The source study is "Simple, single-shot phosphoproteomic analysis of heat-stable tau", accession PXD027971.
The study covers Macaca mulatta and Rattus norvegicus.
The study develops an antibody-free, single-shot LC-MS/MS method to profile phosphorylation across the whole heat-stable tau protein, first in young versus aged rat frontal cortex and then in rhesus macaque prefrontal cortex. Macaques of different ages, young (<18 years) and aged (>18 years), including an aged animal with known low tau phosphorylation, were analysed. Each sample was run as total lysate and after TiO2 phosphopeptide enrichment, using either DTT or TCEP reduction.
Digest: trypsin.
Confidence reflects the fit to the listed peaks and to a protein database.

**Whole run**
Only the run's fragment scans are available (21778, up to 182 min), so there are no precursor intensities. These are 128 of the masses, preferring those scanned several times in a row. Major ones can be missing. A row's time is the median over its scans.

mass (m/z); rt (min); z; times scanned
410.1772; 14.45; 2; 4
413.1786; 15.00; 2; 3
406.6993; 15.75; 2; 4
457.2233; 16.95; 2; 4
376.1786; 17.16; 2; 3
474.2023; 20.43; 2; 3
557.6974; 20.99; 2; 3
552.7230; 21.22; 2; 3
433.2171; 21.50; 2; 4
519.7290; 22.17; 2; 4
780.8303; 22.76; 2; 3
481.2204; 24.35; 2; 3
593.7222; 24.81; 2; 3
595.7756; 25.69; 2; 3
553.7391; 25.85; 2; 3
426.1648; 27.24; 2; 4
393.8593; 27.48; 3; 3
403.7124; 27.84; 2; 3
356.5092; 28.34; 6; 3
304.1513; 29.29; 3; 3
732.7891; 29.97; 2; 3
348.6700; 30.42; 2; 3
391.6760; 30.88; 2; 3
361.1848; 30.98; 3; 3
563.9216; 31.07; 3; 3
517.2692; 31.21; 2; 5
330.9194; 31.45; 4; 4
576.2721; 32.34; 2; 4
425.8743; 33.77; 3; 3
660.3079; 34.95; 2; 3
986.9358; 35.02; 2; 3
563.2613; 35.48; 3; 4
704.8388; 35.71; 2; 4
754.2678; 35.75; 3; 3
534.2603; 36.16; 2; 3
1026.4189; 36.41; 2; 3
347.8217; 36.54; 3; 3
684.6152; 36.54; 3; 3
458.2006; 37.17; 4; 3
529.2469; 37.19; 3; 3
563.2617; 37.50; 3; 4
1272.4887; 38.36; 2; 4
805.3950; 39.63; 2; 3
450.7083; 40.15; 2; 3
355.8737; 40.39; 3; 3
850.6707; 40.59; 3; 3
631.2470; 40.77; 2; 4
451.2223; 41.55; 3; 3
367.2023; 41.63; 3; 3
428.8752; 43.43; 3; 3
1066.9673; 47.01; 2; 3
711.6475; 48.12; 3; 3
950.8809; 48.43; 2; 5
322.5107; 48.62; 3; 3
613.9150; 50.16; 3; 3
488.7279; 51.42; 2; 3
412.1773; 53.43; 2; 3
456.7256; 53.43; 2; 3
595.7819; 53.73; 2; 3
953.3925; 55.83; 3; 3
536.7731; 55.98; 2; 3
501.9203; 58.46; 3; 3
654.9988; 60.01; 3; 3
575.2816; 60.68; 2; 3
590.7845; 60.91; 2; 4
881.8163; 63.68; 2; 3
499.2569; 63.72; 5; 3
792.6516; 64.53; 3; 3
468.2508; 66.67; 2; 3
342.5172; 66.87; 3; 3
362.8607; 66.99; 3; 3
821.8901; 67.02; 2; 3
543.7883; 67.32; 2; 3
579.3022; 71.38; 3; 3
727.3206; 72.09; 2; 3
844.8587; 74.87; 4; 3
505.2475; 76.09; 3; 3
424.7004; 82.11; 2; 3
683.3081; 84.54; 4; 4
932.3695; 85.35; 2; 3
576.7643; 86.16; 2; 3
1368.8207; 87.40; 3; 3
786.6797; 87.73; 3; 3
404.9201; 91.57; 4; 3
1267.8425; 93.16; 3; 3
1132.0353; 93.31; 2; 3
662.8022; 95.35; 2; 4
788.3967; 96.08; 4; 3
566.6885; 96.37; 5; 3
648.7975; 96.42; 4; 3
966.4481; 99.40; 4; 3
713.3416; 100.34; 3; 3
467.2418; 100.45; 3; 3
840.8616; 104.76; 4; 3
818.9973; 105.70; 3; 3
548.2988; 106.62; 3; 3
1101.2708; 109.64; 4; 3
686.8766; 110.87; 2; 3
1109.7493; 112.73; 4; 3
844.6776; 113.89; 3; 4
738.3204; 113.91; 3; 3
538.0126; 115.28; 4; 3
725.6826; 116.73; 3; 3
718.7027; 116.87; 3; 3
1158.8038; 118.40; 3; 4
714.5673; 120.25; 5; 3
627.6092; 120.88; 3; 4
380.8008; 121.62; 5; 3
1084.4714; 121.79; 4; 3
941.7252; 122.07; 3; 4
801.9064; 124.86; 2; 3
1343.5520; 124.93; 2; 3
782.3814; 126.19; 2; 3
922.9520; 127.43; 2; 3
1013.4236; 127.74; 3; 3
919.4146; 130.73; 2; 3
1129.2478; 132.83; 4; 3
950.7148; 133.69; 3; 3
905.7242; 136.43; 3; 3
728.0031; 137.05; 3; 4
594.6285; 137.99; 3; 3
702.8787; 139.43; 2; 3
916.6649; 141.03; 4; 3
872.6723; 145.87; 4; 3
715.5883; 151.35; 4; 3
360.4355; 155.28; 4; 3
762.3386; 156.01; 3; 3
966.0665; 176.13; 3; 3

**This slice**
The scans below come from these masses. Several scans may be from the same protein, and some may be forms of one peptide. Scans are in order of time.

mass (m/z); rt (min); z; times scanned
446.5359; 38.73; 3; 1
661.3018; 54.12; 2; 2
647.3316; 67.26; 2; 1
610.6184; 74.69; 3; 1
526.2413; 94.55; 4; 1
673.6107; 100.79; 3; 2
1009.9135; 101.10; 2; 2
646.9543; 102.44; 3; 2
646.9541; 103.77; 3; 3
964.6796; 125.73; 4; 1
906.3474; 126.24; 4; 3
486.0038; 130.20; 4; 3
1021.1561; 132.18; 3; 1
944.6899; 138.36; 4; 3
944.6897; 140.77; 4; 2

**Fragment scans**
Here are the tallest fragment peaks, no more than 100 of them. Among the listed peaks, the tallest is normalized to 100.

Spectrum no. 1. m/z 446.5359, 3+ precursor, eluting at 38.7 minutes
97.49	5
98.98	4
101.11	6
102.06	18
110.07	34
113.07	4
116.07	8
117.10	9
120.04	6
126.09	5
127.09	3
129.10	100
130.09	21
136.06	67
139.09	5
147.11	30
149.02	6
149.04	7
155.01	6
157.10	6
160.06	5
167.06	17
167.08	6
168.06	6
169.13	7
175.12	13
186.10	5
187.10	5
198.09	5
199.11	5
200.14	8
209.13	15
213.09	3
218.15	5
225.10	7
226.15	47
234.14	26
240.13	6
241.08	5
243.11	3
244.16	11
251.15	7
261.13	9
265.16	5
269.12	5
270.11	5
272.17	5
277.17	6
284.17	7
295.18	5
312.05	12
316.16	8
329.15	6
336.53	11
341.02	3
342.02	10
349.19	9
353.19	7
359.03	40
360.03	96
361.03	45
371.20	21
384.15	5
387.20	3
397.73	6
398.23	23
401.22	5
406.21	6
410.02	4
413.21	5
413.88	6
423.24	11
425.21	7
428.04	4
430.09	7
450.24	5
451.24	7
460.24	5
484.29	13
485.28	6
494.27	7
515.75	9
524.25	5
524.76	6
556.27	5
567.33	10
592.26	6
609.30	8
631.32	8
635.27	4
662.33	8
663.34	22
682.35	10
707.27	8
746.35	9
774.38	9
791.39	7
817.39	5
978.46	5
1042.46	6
Candidate peptides:
#1 KPS[Phospho]QADM[Oxidation]LHSK: 0.99
Protein: Ermin (ERMN, A0A1D5Q5I2)
Peak identities: 129.10: y1-H2O | 226.15: b2 | 110.07: immonium H | 147.11: y1 | 234.14: y2 | 371.20: y3 | 130.09: y1-NH3 | 209.13: b2-NH3 | 484.29: y4 | 423.24: b4-H3PO4 | 682.35: y6-CH4SO | 746.35: y6 | 631.32: y5 | 609.30: b6-H3PO4 | 707.27: b6 | 316.16: y5(2+) | 353.19: y3-H2O | 284.17: y5-CH4SO(2+) | 494.27: b5-H3PO4 | 413.88: precursor-H3PO4(3+) | 101.11: a1 | 295.18: b3-H3PO4 | 186.10: y3(2+) | 817.39: y7 | 556.27: y10-H3PO4(2+)

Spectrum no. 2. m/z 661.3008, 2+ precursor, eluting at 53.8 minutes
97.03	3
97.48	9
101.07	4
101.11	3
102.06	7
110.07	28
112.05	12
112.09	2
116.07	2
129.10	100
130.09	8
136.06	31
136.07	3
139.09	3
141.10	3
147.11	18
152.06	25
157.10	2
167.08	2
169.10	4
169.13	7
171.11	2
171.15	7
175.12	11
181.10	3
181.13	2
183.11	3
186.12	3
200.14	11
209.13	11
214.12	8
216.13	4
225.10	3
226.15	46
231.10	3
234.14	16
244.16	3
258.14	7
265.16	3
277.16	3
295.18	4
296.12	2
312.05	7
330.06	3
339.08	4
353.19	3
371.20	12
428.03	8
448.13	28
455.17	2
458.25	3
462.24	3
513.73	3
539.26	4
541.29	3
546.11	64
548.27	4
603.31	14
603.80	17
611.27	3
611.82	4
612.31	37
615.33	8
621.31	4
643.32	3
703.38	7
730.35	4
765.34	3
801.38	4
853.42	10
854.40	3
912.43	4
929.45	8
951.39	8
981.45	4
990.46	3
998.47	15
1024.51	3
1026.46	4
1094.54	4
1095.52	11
Against scan 1, the neutral mass is about 16.00 Da lighter. Recurring here: scan 1's b2, y1, y2 and y3. Shifted by that mass: that scan's y5 to 615.33, y6 to 730.35, y7 to 801.38.
Candidate peptides:
#1 KPS[Phospho]QADMLHSK: 0.99
Protein: Ermin (ERMN, A0A1D5Q5I2)
Peak identities: 129.10: y1-H2O | 226.15: b2 | 612.31: precursor-H3PO4(2+) | 110.07: immonium H | 147.11: y1 | 234.14: y2 | 998.47: y9-H3PO4 | 371.20: y3 | 209.13: b2-NH3 | 1095.52: y10-H3PO4 | 853.42: b8-H3PO4 | 615.33: y5 | 951.39: b8 | 130.09: y1-NH3 | 929.45: y8 | 539.26: b10-H3PO4(2+) | 730.35: y6 | 216.13: y2-H2O | 295.18: b3-H3PO4 | 801.38: y7 | 101.07: immonium Q | 101.11: a1 | 353.19: y3-H2O

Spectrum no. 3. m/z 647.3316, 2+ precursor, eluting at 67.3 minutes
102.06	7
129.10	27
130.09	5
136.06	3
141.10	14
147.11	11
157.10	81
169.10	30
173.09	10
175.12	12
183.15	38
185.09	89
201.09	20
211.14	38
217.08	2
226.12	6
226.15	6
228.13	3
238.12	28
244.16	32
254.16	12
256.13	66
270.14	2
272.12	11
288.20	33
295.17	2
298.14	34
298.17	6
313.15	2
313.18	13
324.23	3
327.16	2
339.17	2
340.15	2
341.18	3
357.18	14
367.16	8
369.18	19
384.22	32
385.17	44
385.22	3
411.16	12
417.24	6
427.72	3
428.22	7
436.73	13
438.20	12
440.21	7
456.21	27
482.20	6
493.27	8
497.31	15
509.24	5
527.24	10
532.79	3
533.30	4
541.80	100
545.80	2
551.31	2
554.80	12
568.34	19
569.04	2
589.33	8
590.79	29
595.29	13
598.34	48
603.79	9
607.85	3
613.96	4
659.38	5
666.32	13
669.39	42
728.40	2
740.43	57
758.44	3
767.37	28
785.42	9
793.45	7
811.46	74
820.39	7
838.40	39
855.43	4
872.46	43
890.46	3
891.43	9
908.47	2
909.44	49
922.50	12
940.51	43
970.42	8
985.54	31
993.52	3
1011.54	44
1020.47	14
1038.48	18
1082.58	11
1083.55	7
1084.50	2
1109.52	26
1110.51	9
Candidate peptides:
#1 IPLSGS[Phospho]NKEIR: 0.75
#2 IPLS[Phospho]GSNKEIR: 0.25
Protein: Ermin (ERMN, A0A1D5Q5I2)
Peak identities for the first candidate: 541.80: y10-H3PO4(2+) | 598.34: precursor-H3PO4(2+) | 872.46: y8-H3PO4 | 211.14: b2 | 183.15: a2 | 288.20: y2 | 985.54: y9-H3PO4 | 590.79: y10(2+) | 436.73: y8-H3PO4(2+) | 175.12: y1 | 1082.58: y10-H3PO4 | 785.42: y7-H3PO4 | 493.27: y9-H3PO4(2+) | 970.42: y8 | 102.06: immonium E | 417.24: y3 | 298.17: internal PLS | 659.38: y5 | 324.23: b3 | 728.40: y6-H3PO4 | 908.47: b9-H3PO4

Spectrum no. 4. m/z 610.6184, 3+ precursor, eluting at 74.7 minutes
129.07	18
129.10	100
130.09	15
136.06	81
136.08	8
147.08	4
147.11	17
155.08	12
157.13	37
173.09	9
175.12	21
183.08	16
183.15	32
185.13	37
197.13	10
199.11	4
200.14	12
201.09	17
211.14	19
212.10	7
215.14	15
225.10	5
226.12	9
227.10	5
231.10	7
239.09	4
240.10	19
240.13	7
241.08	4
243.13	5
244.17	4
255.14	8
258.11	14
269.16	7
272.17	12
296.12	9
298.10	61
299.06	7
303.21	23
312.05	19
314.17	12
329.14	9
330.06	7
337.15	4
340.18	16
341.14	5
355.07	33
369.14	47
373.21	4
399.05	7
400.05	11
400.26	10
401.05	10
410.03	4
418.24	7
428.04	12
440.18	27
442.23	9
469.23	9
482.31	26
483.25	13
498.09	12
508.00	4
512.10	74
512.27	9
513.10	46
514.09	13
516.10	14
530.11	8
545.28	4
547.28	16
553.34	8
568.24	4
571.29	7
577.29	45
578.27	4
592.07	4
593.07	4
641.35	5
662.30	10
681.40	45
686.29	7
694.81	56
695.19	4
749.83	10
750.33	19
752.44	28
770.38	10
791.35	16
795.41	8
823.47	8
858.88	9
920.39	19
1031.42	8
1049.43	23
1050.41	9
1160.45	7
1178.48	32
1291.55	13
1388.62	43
Candidate peptides:
#1 IAEQPLEEEEDEDRK: 0.99
Protein: Ermin (ERMN, A0A1D5Q5I2)
Peak identities: 129.10: y1-H2O | 694.81: y11(2+) | 1388.62: y11 | 185.13: b2 | 157.13: a2 | 1178.48: y9 | 1049.43: y8 | 303.21: y2 | 750.33: y12-NH3(2+) | 920.39: y7 | 147.11: y1 | 791.35: y6 | 547.28: y4 | 340.18: internal PLE | 130.09: y1-NH3 | 1291.55: y10 | 314.17: b3 | 749.83: y12-H2O(2+) | 662.30: y5 | 329.14: internal AEQ | 469.23: internal PLEE | 858.88: y14(2+) | 442.23: b4 | 1031.42: y8-H2O | 418.24: y3 | 686.29: y11-NH3(2+) | 1160.45: y9-H2O

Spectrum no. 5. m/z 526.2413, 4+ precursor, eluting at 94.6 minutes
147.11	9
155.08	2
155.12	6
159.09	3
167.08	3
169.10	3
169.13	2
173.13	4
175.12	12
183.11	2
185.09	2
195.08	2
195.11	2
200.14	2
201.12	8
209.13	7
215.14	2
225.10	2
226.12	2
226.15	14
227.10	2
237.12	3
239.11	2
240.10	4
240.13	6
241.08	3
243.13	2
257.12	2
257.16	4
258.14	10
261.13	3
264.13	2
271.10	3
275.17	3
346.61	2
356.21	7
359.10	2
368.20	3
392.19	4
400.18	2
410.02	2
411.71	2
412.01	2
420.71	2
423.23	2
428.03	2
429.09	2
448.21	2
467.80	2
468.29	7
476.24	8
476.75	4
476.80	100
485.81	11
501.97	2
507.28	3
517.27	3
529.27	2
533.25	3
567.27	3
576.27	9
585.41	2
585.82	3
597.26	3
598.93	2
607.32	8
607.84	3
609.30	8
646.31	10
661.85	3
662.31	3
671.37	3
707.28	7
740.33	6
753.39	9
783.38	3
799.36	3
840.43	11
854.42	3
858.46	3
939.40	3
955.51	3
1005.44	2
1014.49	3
Relative to scan 2, the neutral mass is about 780.35 Da heavier. Recurring here: that scan's b2 and y1. Shifted by that mass: scan 2's y2 to 1014.49 (y8 here).
Candidate peptides:
#1 KPS[Phospho]QADMLHSKHEEEQK: 0.98
Protein: Ermin (ERMN, A0A1D5Q5I2)
Peak identities: 226.15: b2 | 258.14: y2-NH3 | 147.11: y1 | 576.27: y9(2+) | 609.30: b6-H3PO4 | 707.28: b6 | 209.13: b2-NH3 | 740.33: b7-H3PO4 | 257.16: y2-H2O | 1014.49: y8 | 662.31: y5 | 567.27: y9-H2O(2+) | 799.36: y6 | 275.17: y2 | 533.25: y4 | 400.18: y6(2+) | 423.23: b4-H3PO4

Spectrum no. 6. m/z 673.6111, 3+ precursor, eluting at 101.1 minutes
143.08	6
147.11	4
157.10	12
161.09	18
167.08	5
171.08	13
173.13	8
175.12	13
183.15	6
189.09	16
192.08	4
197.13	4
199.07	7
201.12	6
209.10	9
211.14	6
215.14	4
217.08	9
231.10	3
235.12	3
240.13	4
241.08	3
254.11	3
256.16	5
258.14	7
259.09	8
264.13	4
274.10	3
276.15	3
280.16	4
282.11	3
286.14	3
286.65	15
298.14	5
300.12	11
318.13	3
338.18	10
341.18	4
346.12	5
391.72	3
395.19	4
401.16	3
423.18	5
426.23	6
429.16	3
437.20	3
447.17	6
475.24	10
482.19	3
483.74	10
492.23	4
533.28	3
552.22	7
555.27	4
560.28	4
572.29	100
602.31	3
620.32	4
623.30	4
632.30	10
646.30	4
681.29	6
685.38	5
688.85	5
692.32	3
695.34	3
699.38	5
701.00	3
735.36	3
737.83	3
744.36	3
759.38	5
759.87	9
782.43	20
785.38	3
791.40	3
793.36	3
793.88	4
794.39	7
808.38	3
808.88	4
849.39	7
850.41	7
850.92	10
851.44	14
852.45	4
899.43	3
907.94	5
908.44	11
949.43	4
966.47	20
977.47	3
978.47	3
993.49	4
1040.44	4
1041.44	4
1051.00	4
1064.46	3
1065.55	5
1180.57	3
Candidate peptides:
#1 TSEELT[Phospho]DVDS[Phospho]PLPHYR: 0.99
Protein: Ermin (ERMN, A0A1D5Q5I2)
Peak identities: 572.29: y4 | 782.43: y6 | 966.47: y8-H3PO4 | 161.09: a2 | 189.09: b2 | 286.65: y4(2+) | 171.08: b2-H2O | 175.12: y1 | 300.12: b3-H2O | 338.18: y2 | 483.74: y8-H3PO4(2+) | 475.24: y3 | 217.08: internal SE | 259.09: internal EE | 199.07: internal SE-H2O | 426.23: y7-H3PO4(2+) | 447.17: b4 | 681.29: y11-H3PO4(2+) | 183.15: internal PL-CO | 211.14: internal PL | 1065.55: y9-H3PO4 | 346.12: internal SEE | 555.27: y4-NH3 | 949.43: y7 | 241.08: internal EE-H2O | 318.13: b3 | 737.83: y12-H3PO4(2+) | 533.28: y9-H3PO4(2+) | 231.10: internal EE-CO | 429.16: b4-H2O | 235.12: internal PH | 391.72: y6(2+) | 1180.57: y10-H3PO4 | 1064.46: y8

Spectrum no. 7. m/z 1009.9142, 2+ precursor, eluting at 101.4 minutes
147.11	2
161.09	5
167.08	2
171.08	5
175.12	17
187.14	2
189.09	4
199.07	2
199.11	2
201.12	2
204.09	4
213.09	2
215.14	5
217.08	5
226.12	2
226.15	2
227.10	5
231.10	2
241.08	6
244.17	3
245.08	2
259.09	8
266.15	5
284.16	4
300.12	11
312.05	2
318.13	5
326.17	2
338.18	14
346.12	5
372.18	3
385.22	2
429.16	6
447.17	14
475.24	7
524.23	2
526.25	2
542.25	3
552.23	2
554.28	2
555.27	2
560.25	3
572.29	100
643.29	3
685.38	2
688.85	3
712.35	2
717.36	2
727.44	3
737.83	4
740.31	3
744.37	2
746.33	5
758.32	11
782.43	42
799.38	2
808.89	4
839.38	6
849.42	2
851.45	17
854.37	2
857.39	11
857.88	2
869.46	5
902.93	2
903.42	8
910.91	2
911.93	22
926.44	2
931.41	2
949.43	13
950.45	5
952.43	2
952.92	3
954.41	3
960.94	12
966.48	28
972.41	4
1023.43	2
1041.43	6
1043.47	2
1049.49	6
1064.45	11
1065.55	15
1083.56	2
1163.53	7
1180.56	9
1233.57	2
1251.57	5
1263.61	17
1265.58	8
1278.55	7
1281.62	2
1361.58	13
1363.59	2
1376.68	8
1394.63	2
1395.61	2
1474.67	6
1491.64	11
The same neutral mass as scan 6, in a different charge state and at about the same time. Recurring here: that scan's b4, y1, y2, y3, y4, y6, y7 and y8.
Candidate peptides:
#1 TSEELT[Phospho]DVDS[Phospho]PLPHYR: 0.99
Protein: Ermin (ERMN, A0A1D5Q5I2)
Peak identities: 572.29: y4 | 782.43: y6 | 966.48: y8-H3PO4 | 175.12: y1 | 851.45: y7-H3PO4 | 1065.55: y9-H3PO4 | 447.17: b4 | 338.18: y2 | 1361.58: y11-H3PO4 | 949.43: y7 | 1064.45: y8 | 758.32: b7-H3PO4 | 857.39: b8-H3PO4 | 300.12: b3-H2O | 259.09: internal EE | 1278.55: y10 | 1163.53: y9 | 475.24: y3 | 1474.67: y12-H3PO4 | 241.08: internal EE-H2O | 429.16: b4-H2O | 318.13: b3 | 161.09: a2 | 171.08: b2-H2O | 346.12: internal SEE | 217.08: internal SE | 972.41: b9-H3PO4 | 737.83: y12-H3PO4(2+) | 189.09: b2 | 560.25: b5 | 372.18: internal EEL | 643.29: b6-H3PO4 | 542.25: b5-H2O | 231.10: internal EE-CO | 685.38: y5 | 199.07: internal SE-H2O | 555.27: y4-NH3 | 554.28: y4-H2O

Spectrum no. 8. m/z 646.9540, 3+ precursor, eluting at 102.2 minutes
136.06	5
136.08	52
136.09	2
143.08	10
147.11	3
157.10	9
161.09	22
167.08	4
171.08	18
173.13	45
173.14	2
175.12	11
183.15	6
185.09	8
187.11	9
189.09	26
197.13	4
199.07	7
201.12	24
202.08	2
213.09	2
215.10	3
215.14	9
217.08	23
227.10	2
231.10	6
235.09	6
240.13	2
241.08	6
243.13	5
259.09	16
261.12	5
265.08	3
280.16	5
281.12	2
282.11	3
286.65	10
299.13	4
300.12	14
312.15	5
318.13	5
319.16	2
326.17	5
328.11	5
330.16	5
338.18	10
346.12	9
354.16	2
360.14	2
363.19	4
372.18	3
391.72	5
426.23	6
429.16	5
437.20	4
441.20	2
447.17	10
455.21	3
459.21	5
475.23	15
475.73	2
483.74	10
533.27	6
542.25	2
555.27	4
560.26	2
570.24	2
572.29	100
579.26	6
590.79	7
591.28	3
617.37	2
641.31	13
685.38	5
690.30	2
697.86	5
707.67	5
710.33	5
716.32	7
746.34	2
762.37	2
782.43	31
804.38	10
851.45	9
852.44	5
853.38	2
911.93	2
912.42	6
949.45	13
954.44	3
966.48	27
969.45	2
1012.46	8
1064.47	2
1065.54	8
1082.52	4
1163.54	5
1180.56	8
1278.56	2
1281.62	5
Against scan 6, the neutral mass is about 79.97 Da lighter. Shared peaks include scan 6's b4, y1, y2, y3, y4, y4(2+), y6 and y6(2+).
Candidate peptides:
#1 TSEELTDVDS[Phospho]PLPHYR: 0.99
Protein: Ermin (ERMN, A0A1D5Q5I2)
Peak identities: 572.29: y4 | 136.08: immonium Y | 782.43: y6 | 966.48: y8-H3PO4 | 189.09: b2 | 217.08: internal SE | 161.09: a2 | 171.08: b2-H2O | 259.09: internal EE | 475.23: y3 | 300.12: b3-H2O | 641.31: y11-H3PO4(2+) | 175.12: y1 | 286.65: y4(2+) | 338.18: y2 | 483.74: y8-H3PO4(2+) | 447.17: b4 | 346.12: internal SEE | 851.45: y7-H3PO4 | 187.11: internal DV-CO | 215.14: internal LT | 1065.54: y9-H3PO4 | 1180.56: y10-H3PO4 | 590.79: y10-H3PO4(2+) | 199.07: internal SE-H2O | 533.27: y9-H3PO4(2+) | 426.23: y7-H3PO4(2+) | 241.08: internal EE-H2O | 231.10: internal EE-CO | 697.86: y12-H3PO4(2+) | 330.16: internal LTD | 391.72: y6(2+) | 312.15: internal LTD-H2O | 328.11: internal SEE-H2O | 429.16: b4-H2O | 1281.62: y11-H3PO4 | 685.38: y5 | 318.13: b3 | 243.13: internal EL | 459.21: internal SEEL | 555.27: y4-NH3 | 197.13: internal LT-H2O | 372.18: internal EEL | 215.10: internal DV | 690.30: y11(2+) | 762.37: y13-H3PO4(2+) | 354.16: internal EEL-H2O | 1278.56: y10 | 560.26: b5

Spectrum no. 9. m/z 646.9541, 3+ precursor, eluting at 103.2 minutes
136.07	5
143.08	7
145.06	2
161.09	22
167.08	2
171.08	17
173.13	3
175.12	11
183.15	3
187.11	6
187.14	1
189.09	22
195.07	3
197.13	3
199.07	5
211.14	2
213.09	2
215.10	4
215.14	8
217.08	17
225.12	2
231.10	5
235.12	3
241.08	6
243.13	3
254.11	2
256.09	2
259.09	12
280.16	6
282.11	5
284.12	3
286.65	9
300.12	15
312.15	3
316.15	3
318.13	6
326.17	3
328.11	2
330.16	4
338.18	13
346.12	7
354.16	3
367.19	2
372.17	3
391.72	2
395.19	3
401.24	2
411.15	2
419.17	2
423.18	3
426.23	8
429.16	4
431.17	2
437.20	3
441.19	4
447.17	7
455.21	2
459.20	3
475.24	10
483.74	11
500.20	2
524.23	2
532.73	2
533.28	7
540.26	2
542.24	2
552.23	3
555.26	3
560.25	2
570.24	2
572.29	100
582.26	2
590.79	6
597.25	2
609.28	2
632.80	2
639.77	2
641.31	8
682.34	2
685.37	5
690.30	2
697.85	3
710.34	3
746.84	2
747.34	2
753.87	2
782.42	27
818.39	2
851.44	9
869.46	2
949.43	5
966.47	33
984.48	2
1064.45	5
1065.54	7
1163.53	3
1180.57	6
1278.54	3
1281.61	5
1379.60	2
Same precursor as scan 8. Recurring here: that scan's y3, y4, y4(2+), y5, y6, y6(2+), y10 and y11(2+).
Candidate peptides:
#1 TSEELTDVDS[Phospho]PLPHYR: 0.99
Protein: Ermin (ERMN, A0A1D5Q5I2)
Peak identities: 572.29: y4 | 966.47: y8-H3PO4 | 782.42: y6 | 189.09: b2 | 161.09: a2 | 217.08: internal SE | 171.08: b2-H2O | 300.12: b3-H2O | 338.18: y2 | 259.09: internal EE | 483.74: y8-H3PO4(2+) | 175.12: y1 | 475.24: y3 | 851.44: y7-H3PO4 | 286.65: y4(2+) | 215.14: internal LT | 641.31: y11-H3PO4(2+) | 426.23: y7-H3PO4(2+) | 346.12: internal SEE | 533.28: y9-H3PO4(2+) | 447.17: b4 | 1065.54: y9-H3PO4 | 590.79: y10-H3PO4(2+) | 241.08: internal EE-H2O | 187.11: internal DV-CO | 318.13: b3 | 1180.57: y10-H3PO4 | 685.37: y5 | 1281.61: y11-H3PO4 | 1064.45: y8 | 199.07: internal SE-H2O | 136.07: immonium Y | 231.10: internal EE-CO | 330.16: internal LTD | 429.16: b4-H2O | 215.10: internal DV | 372.17: internal EEL | 183.15: internal PL-CO | 312.15: internal LTD-H2O | 354.16: internal EEL-H2O | 459.20: internal SEEL | 197.13: internal LT-H2O | 555.26: y4-NH3 | 235.12: internal PH | 697.85: y12-H3PO4(2+) | 1278.54: y10 | 243.13: internal EL | 316.15: internal TDV | 391.72: y6(2+) | 328.11: internal SEE-H2O | 542.24: b5-H2O | 225.12: internal EL-H2O | 690.30: y11(2+) | 419.17: a4 | 582.26: y9(2+) | 560.25: b5 | 1379.60: y11 | 639.77: y10(2+) | 431.17: internal TDVD | 532.73: y8(2+) | 211.14: internal PL | 746.84: y12(2+) | 187.14: internal LT-CO

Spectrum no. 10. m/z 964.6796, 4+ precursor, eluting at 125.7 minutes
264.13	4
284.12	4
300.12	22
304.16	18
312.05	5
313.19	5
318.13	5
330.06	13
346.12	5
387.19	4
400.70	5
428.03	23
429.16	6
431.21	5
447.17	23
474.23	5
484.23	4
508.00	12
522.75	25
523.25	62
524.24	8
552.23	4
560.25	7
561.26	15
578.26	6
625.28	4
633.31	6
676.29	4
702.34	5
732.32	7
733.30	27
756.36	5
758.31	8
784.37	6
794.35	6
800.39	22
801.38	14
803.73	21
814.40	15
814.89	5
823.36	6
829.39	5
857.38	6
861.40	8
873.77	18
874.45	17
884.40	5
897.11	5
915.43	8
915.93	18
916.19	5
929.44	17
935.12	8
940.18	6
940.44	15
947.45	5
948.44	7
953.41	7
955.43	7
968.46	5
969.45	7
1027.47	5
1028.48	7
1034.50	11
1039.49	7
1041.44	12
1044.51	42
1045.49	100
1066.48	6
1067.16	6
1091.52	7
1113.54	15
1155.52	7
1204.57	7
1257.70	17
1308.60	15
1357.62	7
Compared with scan 7, the neutral mass is about 1836.88 Da heavier. The peaks in common include that scan's b3, b4 and b5.
Candidate peptides:
#1 TSEELT[Phospho]DVDS[Phospho]PLPHYRVEPSLEGVPSKGN[Deamidated]QEER: 0.90
Protein: Ermin (ERMN, A0A1D5Q5I2)
Peak identities: 1045.49: y9 | 523.25: y9(2+) | 733.30: y6 | 447.17: b4 | 300.12: b3-H2O | 803.73: y21(3+) | 304.16: y2 | 873.77: y23(3+) | 929.44: y24(3+) | 561.26: y4 | 814.40: y15(2+) | 1041.44: b17-H2O(2+) | 861.40: y7 | 758.31: b7-H3PO4 | 560.25: b5 | 948.44: y8 | 1028.48: y9-H2O M+1 | 857.38: b8-H3PO4 | 429.16: b4-H2O | 940.18: precursor-H3PO4(4+) | 1027.47: y9-H2O | 346.12: internal SEE | 318.13: b3 | 431.21: y7(2+) | 313.19: internal PSK | 676.29: y5 | 484.23: internal PSLEG | 387.19: internal SLEG

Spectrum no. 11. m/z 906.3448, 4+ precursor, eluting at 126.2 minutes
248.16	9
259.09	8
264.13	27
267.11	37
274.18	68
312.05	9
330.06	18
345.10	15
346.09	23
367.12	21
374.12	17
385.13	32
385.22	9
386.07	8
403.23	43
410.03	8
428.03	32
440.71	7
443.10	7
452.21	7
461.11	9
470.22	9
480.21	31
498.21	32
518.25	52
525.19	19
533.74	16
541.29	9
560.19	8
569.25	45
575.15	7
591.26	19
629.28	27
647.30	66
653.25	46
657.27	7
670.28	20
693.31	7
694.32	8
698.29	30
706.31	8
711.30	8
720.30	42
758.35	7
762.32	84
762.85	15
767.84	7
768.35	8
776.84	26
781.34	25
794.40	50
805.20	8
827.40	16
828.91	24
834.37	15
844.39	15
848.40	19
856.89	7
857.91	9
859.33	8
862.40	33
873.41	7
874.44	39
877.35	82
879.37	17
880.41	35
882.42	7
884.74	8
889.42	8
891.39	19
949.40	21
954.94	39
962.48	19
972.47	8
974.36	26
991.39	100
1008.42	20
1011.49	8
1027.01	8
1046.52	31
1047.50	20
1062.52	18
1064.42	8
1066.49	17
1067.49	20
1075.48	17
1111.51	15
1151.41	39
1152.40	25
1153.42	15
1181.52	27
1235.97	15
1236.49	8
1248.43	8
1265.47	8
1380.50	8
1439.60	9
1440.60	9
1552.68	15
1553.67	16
Candidate peptides:
#1 HEEEQKVWDEEINDDDDDDNC[Carbamidomethyl]NDDEDEVR selected as M+1: 0.85
#2 HEEEQKVWDEEIN[Deamidated]DDDDDDNC[Carbamidomethyl]NDDEDEVR: 0.10
Protein: Ermin (ERMN, A0A1D5Q5I2)
Peak identities for the first candidate: 991.39: y8 | 762.32: y6 | 877.35: y7 | 274.18: y2 | 647.30: y5 | 518.25: y4 | 653.25: b5 | 403.23: y3 | 720.30: b11(2+) | 1151.41: y9 | 267.11: b2 | 880.41: b7 | 862.40: b7-H2O | 629.28: y5-H2O | 1181.52: b9 | 974.36: y8-NH3 | 776.84: b12(2+) | 781.34: b6 | 346.09: internal DDD | 1067.49: b8 M+1 | 591.26: b9(2+) | 525.19: b4 | 1066.49: b8 | 374.12: internal DEE | 1553.67: b12 M+1 | 533.74: b8(2+) | 1235.97: b20(2+) | 345.10: internal NDD | 1552.68: b12 | 385.22: y3-H2O | 1440.60: b11 M+1 | 461.11: internal DDDD | 1439.60: b11 | 1248.43: y10-NH3 | 1380.50: y11 | 859.33: y7-H2O | 711.30: b11-H2O(2+) | 259.09: internal EE | 560.19: internal WDEE | 1265.47: y10 | 768.35: b12-H2O(2+) M+1 | 767.84: b12-H2O(2+) | 440.71: b7(2+)

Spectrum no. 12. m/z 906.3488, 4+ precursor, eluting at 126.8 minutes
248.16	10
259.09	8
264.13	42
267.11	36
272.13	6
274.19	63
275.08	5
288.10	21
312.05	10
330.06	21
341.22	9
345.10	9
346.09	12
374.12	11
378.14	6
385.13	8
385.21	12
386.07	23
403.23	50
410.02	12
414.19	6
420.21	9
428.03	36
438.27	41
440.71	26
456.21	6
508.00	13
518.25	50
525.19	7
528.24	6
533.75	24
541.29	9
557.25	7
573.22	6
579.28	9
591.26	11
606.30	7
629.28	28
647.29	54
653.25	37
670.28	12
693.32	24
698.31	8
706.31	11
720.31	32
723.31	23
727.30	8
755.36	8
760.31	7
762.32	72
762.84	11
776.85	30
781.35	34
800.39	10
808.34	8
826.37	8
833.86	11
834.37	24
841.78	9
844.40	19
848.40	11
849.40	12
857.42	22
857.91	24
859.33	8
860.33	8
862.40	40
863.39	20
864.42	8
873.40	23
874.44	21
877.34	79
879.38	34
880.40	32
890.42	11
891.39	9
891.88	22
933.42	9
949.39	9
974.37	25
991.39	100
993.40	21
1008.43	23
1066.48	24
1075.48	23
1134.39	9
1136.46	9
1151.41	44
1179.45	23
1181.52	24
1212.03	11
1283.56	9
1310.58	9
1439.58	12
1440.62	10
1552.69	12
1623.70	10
Candidate peptides:
#1 HEEEQKVWDEEINDDDDDDNC[Carbamidomethyl]NDDEDEVR selected as M+1: 0.55
#2 HEEEQKVWDEEIN[Deamidated]DDDDDDNC[Carbamidomethyl]NDDEDEVR: 0.40
#3 HEEEQKVWDEEINDDDDDDN[Deamidated]C[Carbamidomethyl]NDDEDEVR: 0.05
Protein: Ermin (ERMN, A0A1D5Q5I2)
Peak identities for the first candidate: 991.39: y8 | 877.34: y7 | 762.32: y6 | 274.19: y2 | 647.29: y5 | 518.25: y4 | 403.23: y3 | 1151.41: y9 | 862.40: b7-H2O | 653.25: b5 | 267.11: b2 | 781.35: b6 | 880.40: b7 | 720.31: b11(2+) | 776.85: b12(2+) | 629.28: y5-H2O | 440.71: b7(2+) | 974.37: y8-NH3 | 1181.52: b9 | 533.75: b8(2+) | 1066.48: b8 | 834.37: b13(2+) M+1 | 863.39: b7-NH3 | 346.09: internal DDD | 385.21: y3-H2O | 1552.69: b12 | 1439.58: b11 | 591.26: b9(2+) | 833.86: b13(2+) | 374.12: internal DEE | 1310.58: b10 | 1134.39: y9-NH3 | 345.10: internal NDD | 891.39: b14(2+) | 860.33: y7-NH3 | 859.33: y7-H2O | 259.09: internal EE | 525.19: b4 | 378.14: b3-H2O | 275.08: internal NC[Carbamidomethyl]

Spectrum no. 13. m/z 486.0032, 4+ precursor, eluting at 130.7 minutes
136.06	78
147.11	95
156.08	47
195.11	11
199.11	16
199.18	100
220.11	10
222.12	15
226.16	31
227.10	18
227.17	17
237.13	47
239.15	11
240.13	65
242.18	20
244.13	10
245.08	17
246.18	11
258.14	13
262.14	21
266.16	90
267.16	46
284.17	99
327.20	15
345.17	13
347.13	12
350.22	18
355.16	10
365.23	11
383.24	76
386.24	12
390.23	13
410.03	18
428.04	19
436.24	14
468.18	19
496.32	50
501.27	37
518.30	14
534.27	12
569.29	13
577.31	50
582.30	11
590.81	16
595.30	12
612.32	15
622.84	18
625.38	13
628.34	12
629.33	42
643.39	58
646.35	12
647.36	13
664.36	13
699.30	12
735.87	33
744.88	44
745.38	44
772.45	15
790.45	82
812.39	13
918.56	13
Candidate peptides:
#1 ILKEN[Deamidated]S[Phospho]EQKFFIVHK: 0.75
#2 ILKENS[Phospho]EQKFFIVHK selected as M+1: 0.15
Protein: Ermin (ERMN, A0A1D5Q5I2)
Peak identities for the first candidate: 199.18: a2 | 284.17: y2 | 147.11: y1 | 266.16: y2-H2O | 790.45: y6 | 383.24: y3 | 643.39: y5 | 496.32: y4 | 745.38: y12-H3PO4(2+) M+1 | 744.88: y12-H3PO4(2+) | 350.22: internal IVH | 622.84: y10-H3PO4(2+) | 227.17: b2 | 365.23: y3-H2O

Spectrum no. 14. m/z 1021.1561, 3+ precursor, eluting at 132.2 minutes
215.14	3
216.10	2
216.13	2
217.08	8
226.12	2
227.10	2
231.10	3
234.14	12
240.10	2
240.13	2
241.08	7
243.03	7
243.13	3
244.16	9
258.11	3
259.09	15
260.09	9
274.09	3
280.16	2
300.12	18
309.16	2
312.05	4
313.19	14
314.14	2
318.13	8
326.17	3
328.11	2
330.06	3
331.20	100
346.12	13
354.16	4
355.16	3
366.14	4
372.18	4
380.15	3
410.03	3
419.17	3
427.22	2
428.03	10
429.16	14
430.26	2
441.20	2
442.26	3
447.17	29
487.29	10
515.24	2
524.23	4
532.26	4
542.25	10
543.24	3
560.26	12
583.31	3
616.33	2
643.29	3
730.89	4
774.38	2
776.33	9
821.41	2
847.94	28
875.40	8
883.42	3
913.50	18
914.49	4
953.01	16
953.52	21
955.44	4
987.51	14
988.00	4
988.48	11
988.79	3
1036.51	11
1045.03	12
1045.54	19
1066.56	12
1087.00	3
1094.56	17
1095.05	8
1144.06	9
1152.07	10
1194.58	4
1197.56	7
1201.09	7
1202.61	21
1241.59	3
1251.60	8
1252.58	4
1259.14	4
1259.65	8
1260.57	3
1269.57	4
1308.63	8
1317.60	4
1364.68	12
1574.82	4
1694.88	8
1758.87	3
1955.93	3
Against scan 7, this peptide measures about 1042.63 Da heavier. Recurring here: scan 7's b3, b4 and b5.
Candidate peptides:
#1 TSEELTDVDS[Phospho]PLPHYRVEPSLEGVPSK: 0.99
Protein: Ermin (ERMN, A0A1D5Q5I2)
Peak identities: 331.20: y3 | 447.17: b4 | 847.94: y15(2+) | 1202.61: y22-H3PO4(2+) | 953.52: y17(2+) M+1 | 1045.54: y19-H3PO4(2+) M+1 | 913.50: y9 | 300.12: b3-H2O | 1094.56: y20-H3PO4(2+) | 953.01: y17(2+) | 259.09: internal EE | 987.51: y18-H3PO4(2+) | 313.19: y3-H2O | 429.16: b4-H2O | 346.12: internal SEE | 560.26: b5 | 234.14: y2 | 1045.03: y19-H3PO4(2+) | 1036.51: y18(2+) | 988.48: precursor-H3PO4(3+) | 542.25: b5-H2O | 487.29: y5 | 776.33: b7 | 1251.60: y22(2+) | 1259.65: y23-H3PO4(2+) M+1 | 1694.88: y15 | 217.08: internal SE | 318.13: b3 | 875.40: b8 | 241.08: internal EE-H2O | 1259.14: y23-H3PO4(2+) | 372.18: internal EEL | 532.26: a5 | 730.89: y13(2+) | 354.16: internal EEL-H2O | 1269.57: b12-H3PO4 | 215.14: internal LT | 231.10: internal EE-CO | 643.29: b6-H2O | 326.17: internal VEP | 243.13: internal EL | 583.31: internal PSLEGV | 227.10: internal EP | 616.33: y6 | 430.26: y4 | 427.22: internal EPSL | 314.14: internal EPS | 328.11: internal SEE-H2O | 216.13: y2-H2O

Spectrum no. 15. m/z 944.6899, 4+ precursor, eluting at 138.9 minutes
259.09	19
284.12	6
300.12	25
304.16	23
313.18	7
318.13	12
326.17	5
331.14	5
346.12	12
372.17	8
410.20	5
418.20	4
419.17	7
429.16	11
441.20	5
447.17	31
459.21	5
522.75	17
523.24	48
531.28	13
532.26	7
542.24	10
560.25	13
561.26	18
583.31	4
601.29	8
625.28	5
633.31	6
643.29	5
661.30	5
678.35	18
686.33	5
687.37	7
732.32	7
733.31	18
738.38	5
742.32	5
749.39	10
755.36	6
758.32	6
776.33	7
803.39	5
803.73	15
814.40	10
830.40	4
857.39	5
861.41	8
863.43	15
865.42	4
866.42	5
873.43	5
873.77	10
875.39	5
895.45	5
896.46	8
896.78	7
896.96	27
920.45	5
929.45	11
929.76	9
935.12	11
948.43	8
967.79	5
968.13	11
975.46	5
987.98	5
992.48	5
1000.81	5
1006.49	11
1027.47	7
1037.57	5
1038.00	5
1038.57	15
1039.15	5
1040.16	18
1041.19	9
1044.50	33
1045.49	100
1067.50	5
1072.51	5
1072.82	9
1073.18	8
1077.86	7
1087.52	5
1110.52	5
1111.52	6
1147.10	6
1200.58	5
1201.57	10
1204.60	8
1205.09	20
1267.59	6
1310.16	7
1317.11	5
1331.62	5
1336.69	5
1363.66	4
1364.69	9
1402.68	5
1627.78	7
Relative to scan 10, the neutral mass is about 79.96 Da lighter. Shared peaks include that scan's y7, y8, y9, y9(2+), y15(2+), y21(3+), y23(3+) and y24(3+).
Candidate peptides:
#1 TSEELTDVDS[Phospho]PLPHYRVEPSLEGVPSKGN[Deamidated]QEER: 0.90
Protein: Ermin (ERMN, A0A1D5Q5I2)
Peak identities: 1045.49: y9 | 523.24: y9(2+) | 447.17: b4 | 300.12: b3-H2O | 304.16: y2 | 1205.09: y21(2+) | 259.09: internal EE | 561.26: y4 | 733.31: y6 | 803.73: y21(3+) | 560.25: b5 | 346.12: internal SEE | 318.13: b3 | 429.16: b4-H2O | 968.13: y25(3+) M+1 | 929.45: y24(3+) | 1006.49: y18(2+) | 542.24: b5-H2O | 814.40: y15(2+) | 1201.57: y11 | 873.77: y23(3+) | 1072.82: y28(3+) | 601.29: y11(2+) | 861.41: y7 | 948.43: y8 | 372.17: internal EEL | 776.33: b7 | 419.17: a4 | 313.18: internal PSK | 532.26: a5 | 1310.16: y23(2+) | 1027.47: y9-H2O | 1627.78: y15 | 1267.59: b23-H3PO4(2+) | 758.32: b7-H2O | 1000.81: y26(3+) | 1072.51: b29(3+) | 1039.15: y27(3+) | 1110.52: y29(3+) | 875.39: b8 | 459.21: internal SEEL | 967.79: y25(3+) | 326.17: internal VEP | 661.30: b6 | 1317.11: b24-H3PO4(2+) | 857.39: b8-H2O | 643.29: b6-H2O | 583.31: internal PSLEGV

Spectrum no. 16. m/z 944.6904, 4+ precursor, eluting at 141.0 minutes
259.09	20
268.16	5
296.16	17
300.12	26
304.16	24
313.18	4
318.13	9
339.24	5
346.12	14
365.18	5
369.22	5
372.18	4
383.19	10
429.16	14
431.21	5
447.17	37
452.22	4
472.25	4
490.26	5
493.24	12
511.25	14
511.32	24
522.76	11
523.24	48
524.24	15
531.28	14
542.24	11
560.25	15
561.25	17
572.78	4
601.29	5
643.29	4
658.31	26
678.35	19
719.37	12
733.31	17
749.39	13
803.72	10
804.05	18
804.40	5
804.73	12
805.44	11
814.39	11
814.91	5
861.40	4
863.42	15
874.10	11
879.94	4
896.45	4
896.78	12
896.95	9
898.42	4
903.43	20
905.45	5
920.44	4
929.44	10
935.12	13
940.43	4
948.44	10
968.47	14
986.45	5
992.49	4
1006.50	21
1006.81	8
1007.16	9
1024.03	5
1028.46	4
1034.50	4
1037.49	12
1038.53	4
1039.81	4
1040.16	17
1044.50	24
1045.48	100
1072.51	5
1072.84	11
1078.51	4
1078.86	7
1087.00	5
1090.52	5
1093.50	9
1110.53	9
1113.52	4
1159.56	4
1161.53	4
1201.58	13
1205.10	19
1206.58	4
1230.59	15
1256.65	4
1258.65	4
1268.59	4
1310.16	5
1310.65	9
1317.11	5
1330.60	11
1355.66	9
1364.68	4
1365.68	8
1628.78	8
Same precursor as scan 15, but 2 min later. Recurring here: scan 15's y15(2+), y18(2+), y21(2+), y21(3+), y23(2+), y24(3+), y28(3+) and y29(3+).
Candidate peptides:
#1 TSEELTDVDS[Phospho]PLPHYRVEPSLEGVPSKGN[Deamidated]QEER: 0.85
Protein: Ermin (ERMN, A0A1D5Q5I2)
Peak identities: 1045.48: y9 | 523.24: y9(2+) | 447.17: b4 | 300.12: b3-H2O | 304.16: y2 | 1006.50: y18(2+) | 259.09: internal EE | 1205.10: y21(2+) | 804.05: y21(3+) M+1 | 561.25: y4 | 733.31: y6 | 560.25: b5 | 346.12: internal SEE | 429.16: b4-H2O | 1201.58: y11 | 542.24: b5-H2O | 814.39: y15(2+) | 1072.84: y28(3+) | 1330.60: y12 | 803.72: y21(3+) | 383.19: internal EGVP | 929.44: y24(3+) | 948.44: y8 | 318.13: b3 | 1110.53: y29(3+) | 1365.68: b25-H3PO4(2+) | 1317.11: b24-H3PO4(2+) | 1310.16: y23(2+) | 431.21: y7(2+) | 1072.51: b29(3+) | 601.29: y11(2+) | 313.18: internal PSK | 372.18: internal EEL | 1028.46: y9-NH3 | 940.43: precursor-NH3(4+) | 643.29: b6-H2O | 861.40: y7 | 572.78: y10(2+)

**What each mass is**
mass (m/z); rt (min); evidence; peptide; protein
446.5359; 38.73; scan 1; KPS[Phospho]QADM[Oxidation]LHSK; ERMN
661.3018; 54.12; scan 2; KPS[Phospho]QADMLHSK; ERMN
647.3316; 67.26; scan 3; IPLSGS[Phospho]NKEIR (site uncertain); ERMN
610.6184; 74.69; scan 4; IAEQPLEEEEDEDRK; ERMN
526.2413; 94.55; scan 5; KPS[Phospho]QADMLHSKHEEEQK; ERMN
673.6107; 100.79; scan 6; TSEELT[Phospho]DVDS[Phospho]PLPHYR; ERMN
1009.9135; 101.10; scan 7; TSEELT[Phospho]DVDS[Phospho]PLPHYR; ERMN
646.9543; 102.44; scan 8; TSEELTDVDS[Phospho]PLPHYR; ERMN
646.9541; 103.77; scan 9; TSEELTDVDS[Phospho]PLPHYR; ERMN
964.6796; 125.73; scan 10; TSEELT[Phospho]DVDS[Phospho]PLPHYRVEPSLEGVPSKGN[Deamidated]QEER; ERMN
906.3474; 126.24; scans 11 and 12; HEEEQKVWDEEINDDDDDDNC[Carbamidomethyl]NDDEDEVR selected as M+1; ERMN
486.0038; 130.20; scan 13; ILKEN[Deamidated]S[Phospho]EQKFFIVHK (uncertain); ERMN
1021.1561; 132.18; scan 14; TSEELTDVDS[Phospho]PLPHYRVEPSLEGVPSK; ERMN
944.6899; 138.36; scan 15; TSEELTDVDS[Phospho]PLPHYRVEPSLEGVPSKGN[Deamidated]QEER; ERMN
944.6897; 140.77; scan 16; TSEELTDVDS[Phospho]PLPHYRVEPSLEGVPSKGN[Deamidated]QEER; ERMN

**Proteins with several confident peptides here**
- Scans 1, 2, 3, 4, 5, 6, 7, 8, 9, 10, 11, 12, 13, 14, 15 and 16: 9 peptides of Ermin (ERMN, A0A1D5Q5I2). These scans cover residues 65-97, 114-128, 154-164, 169-183 and 199-238 of its 320 residues.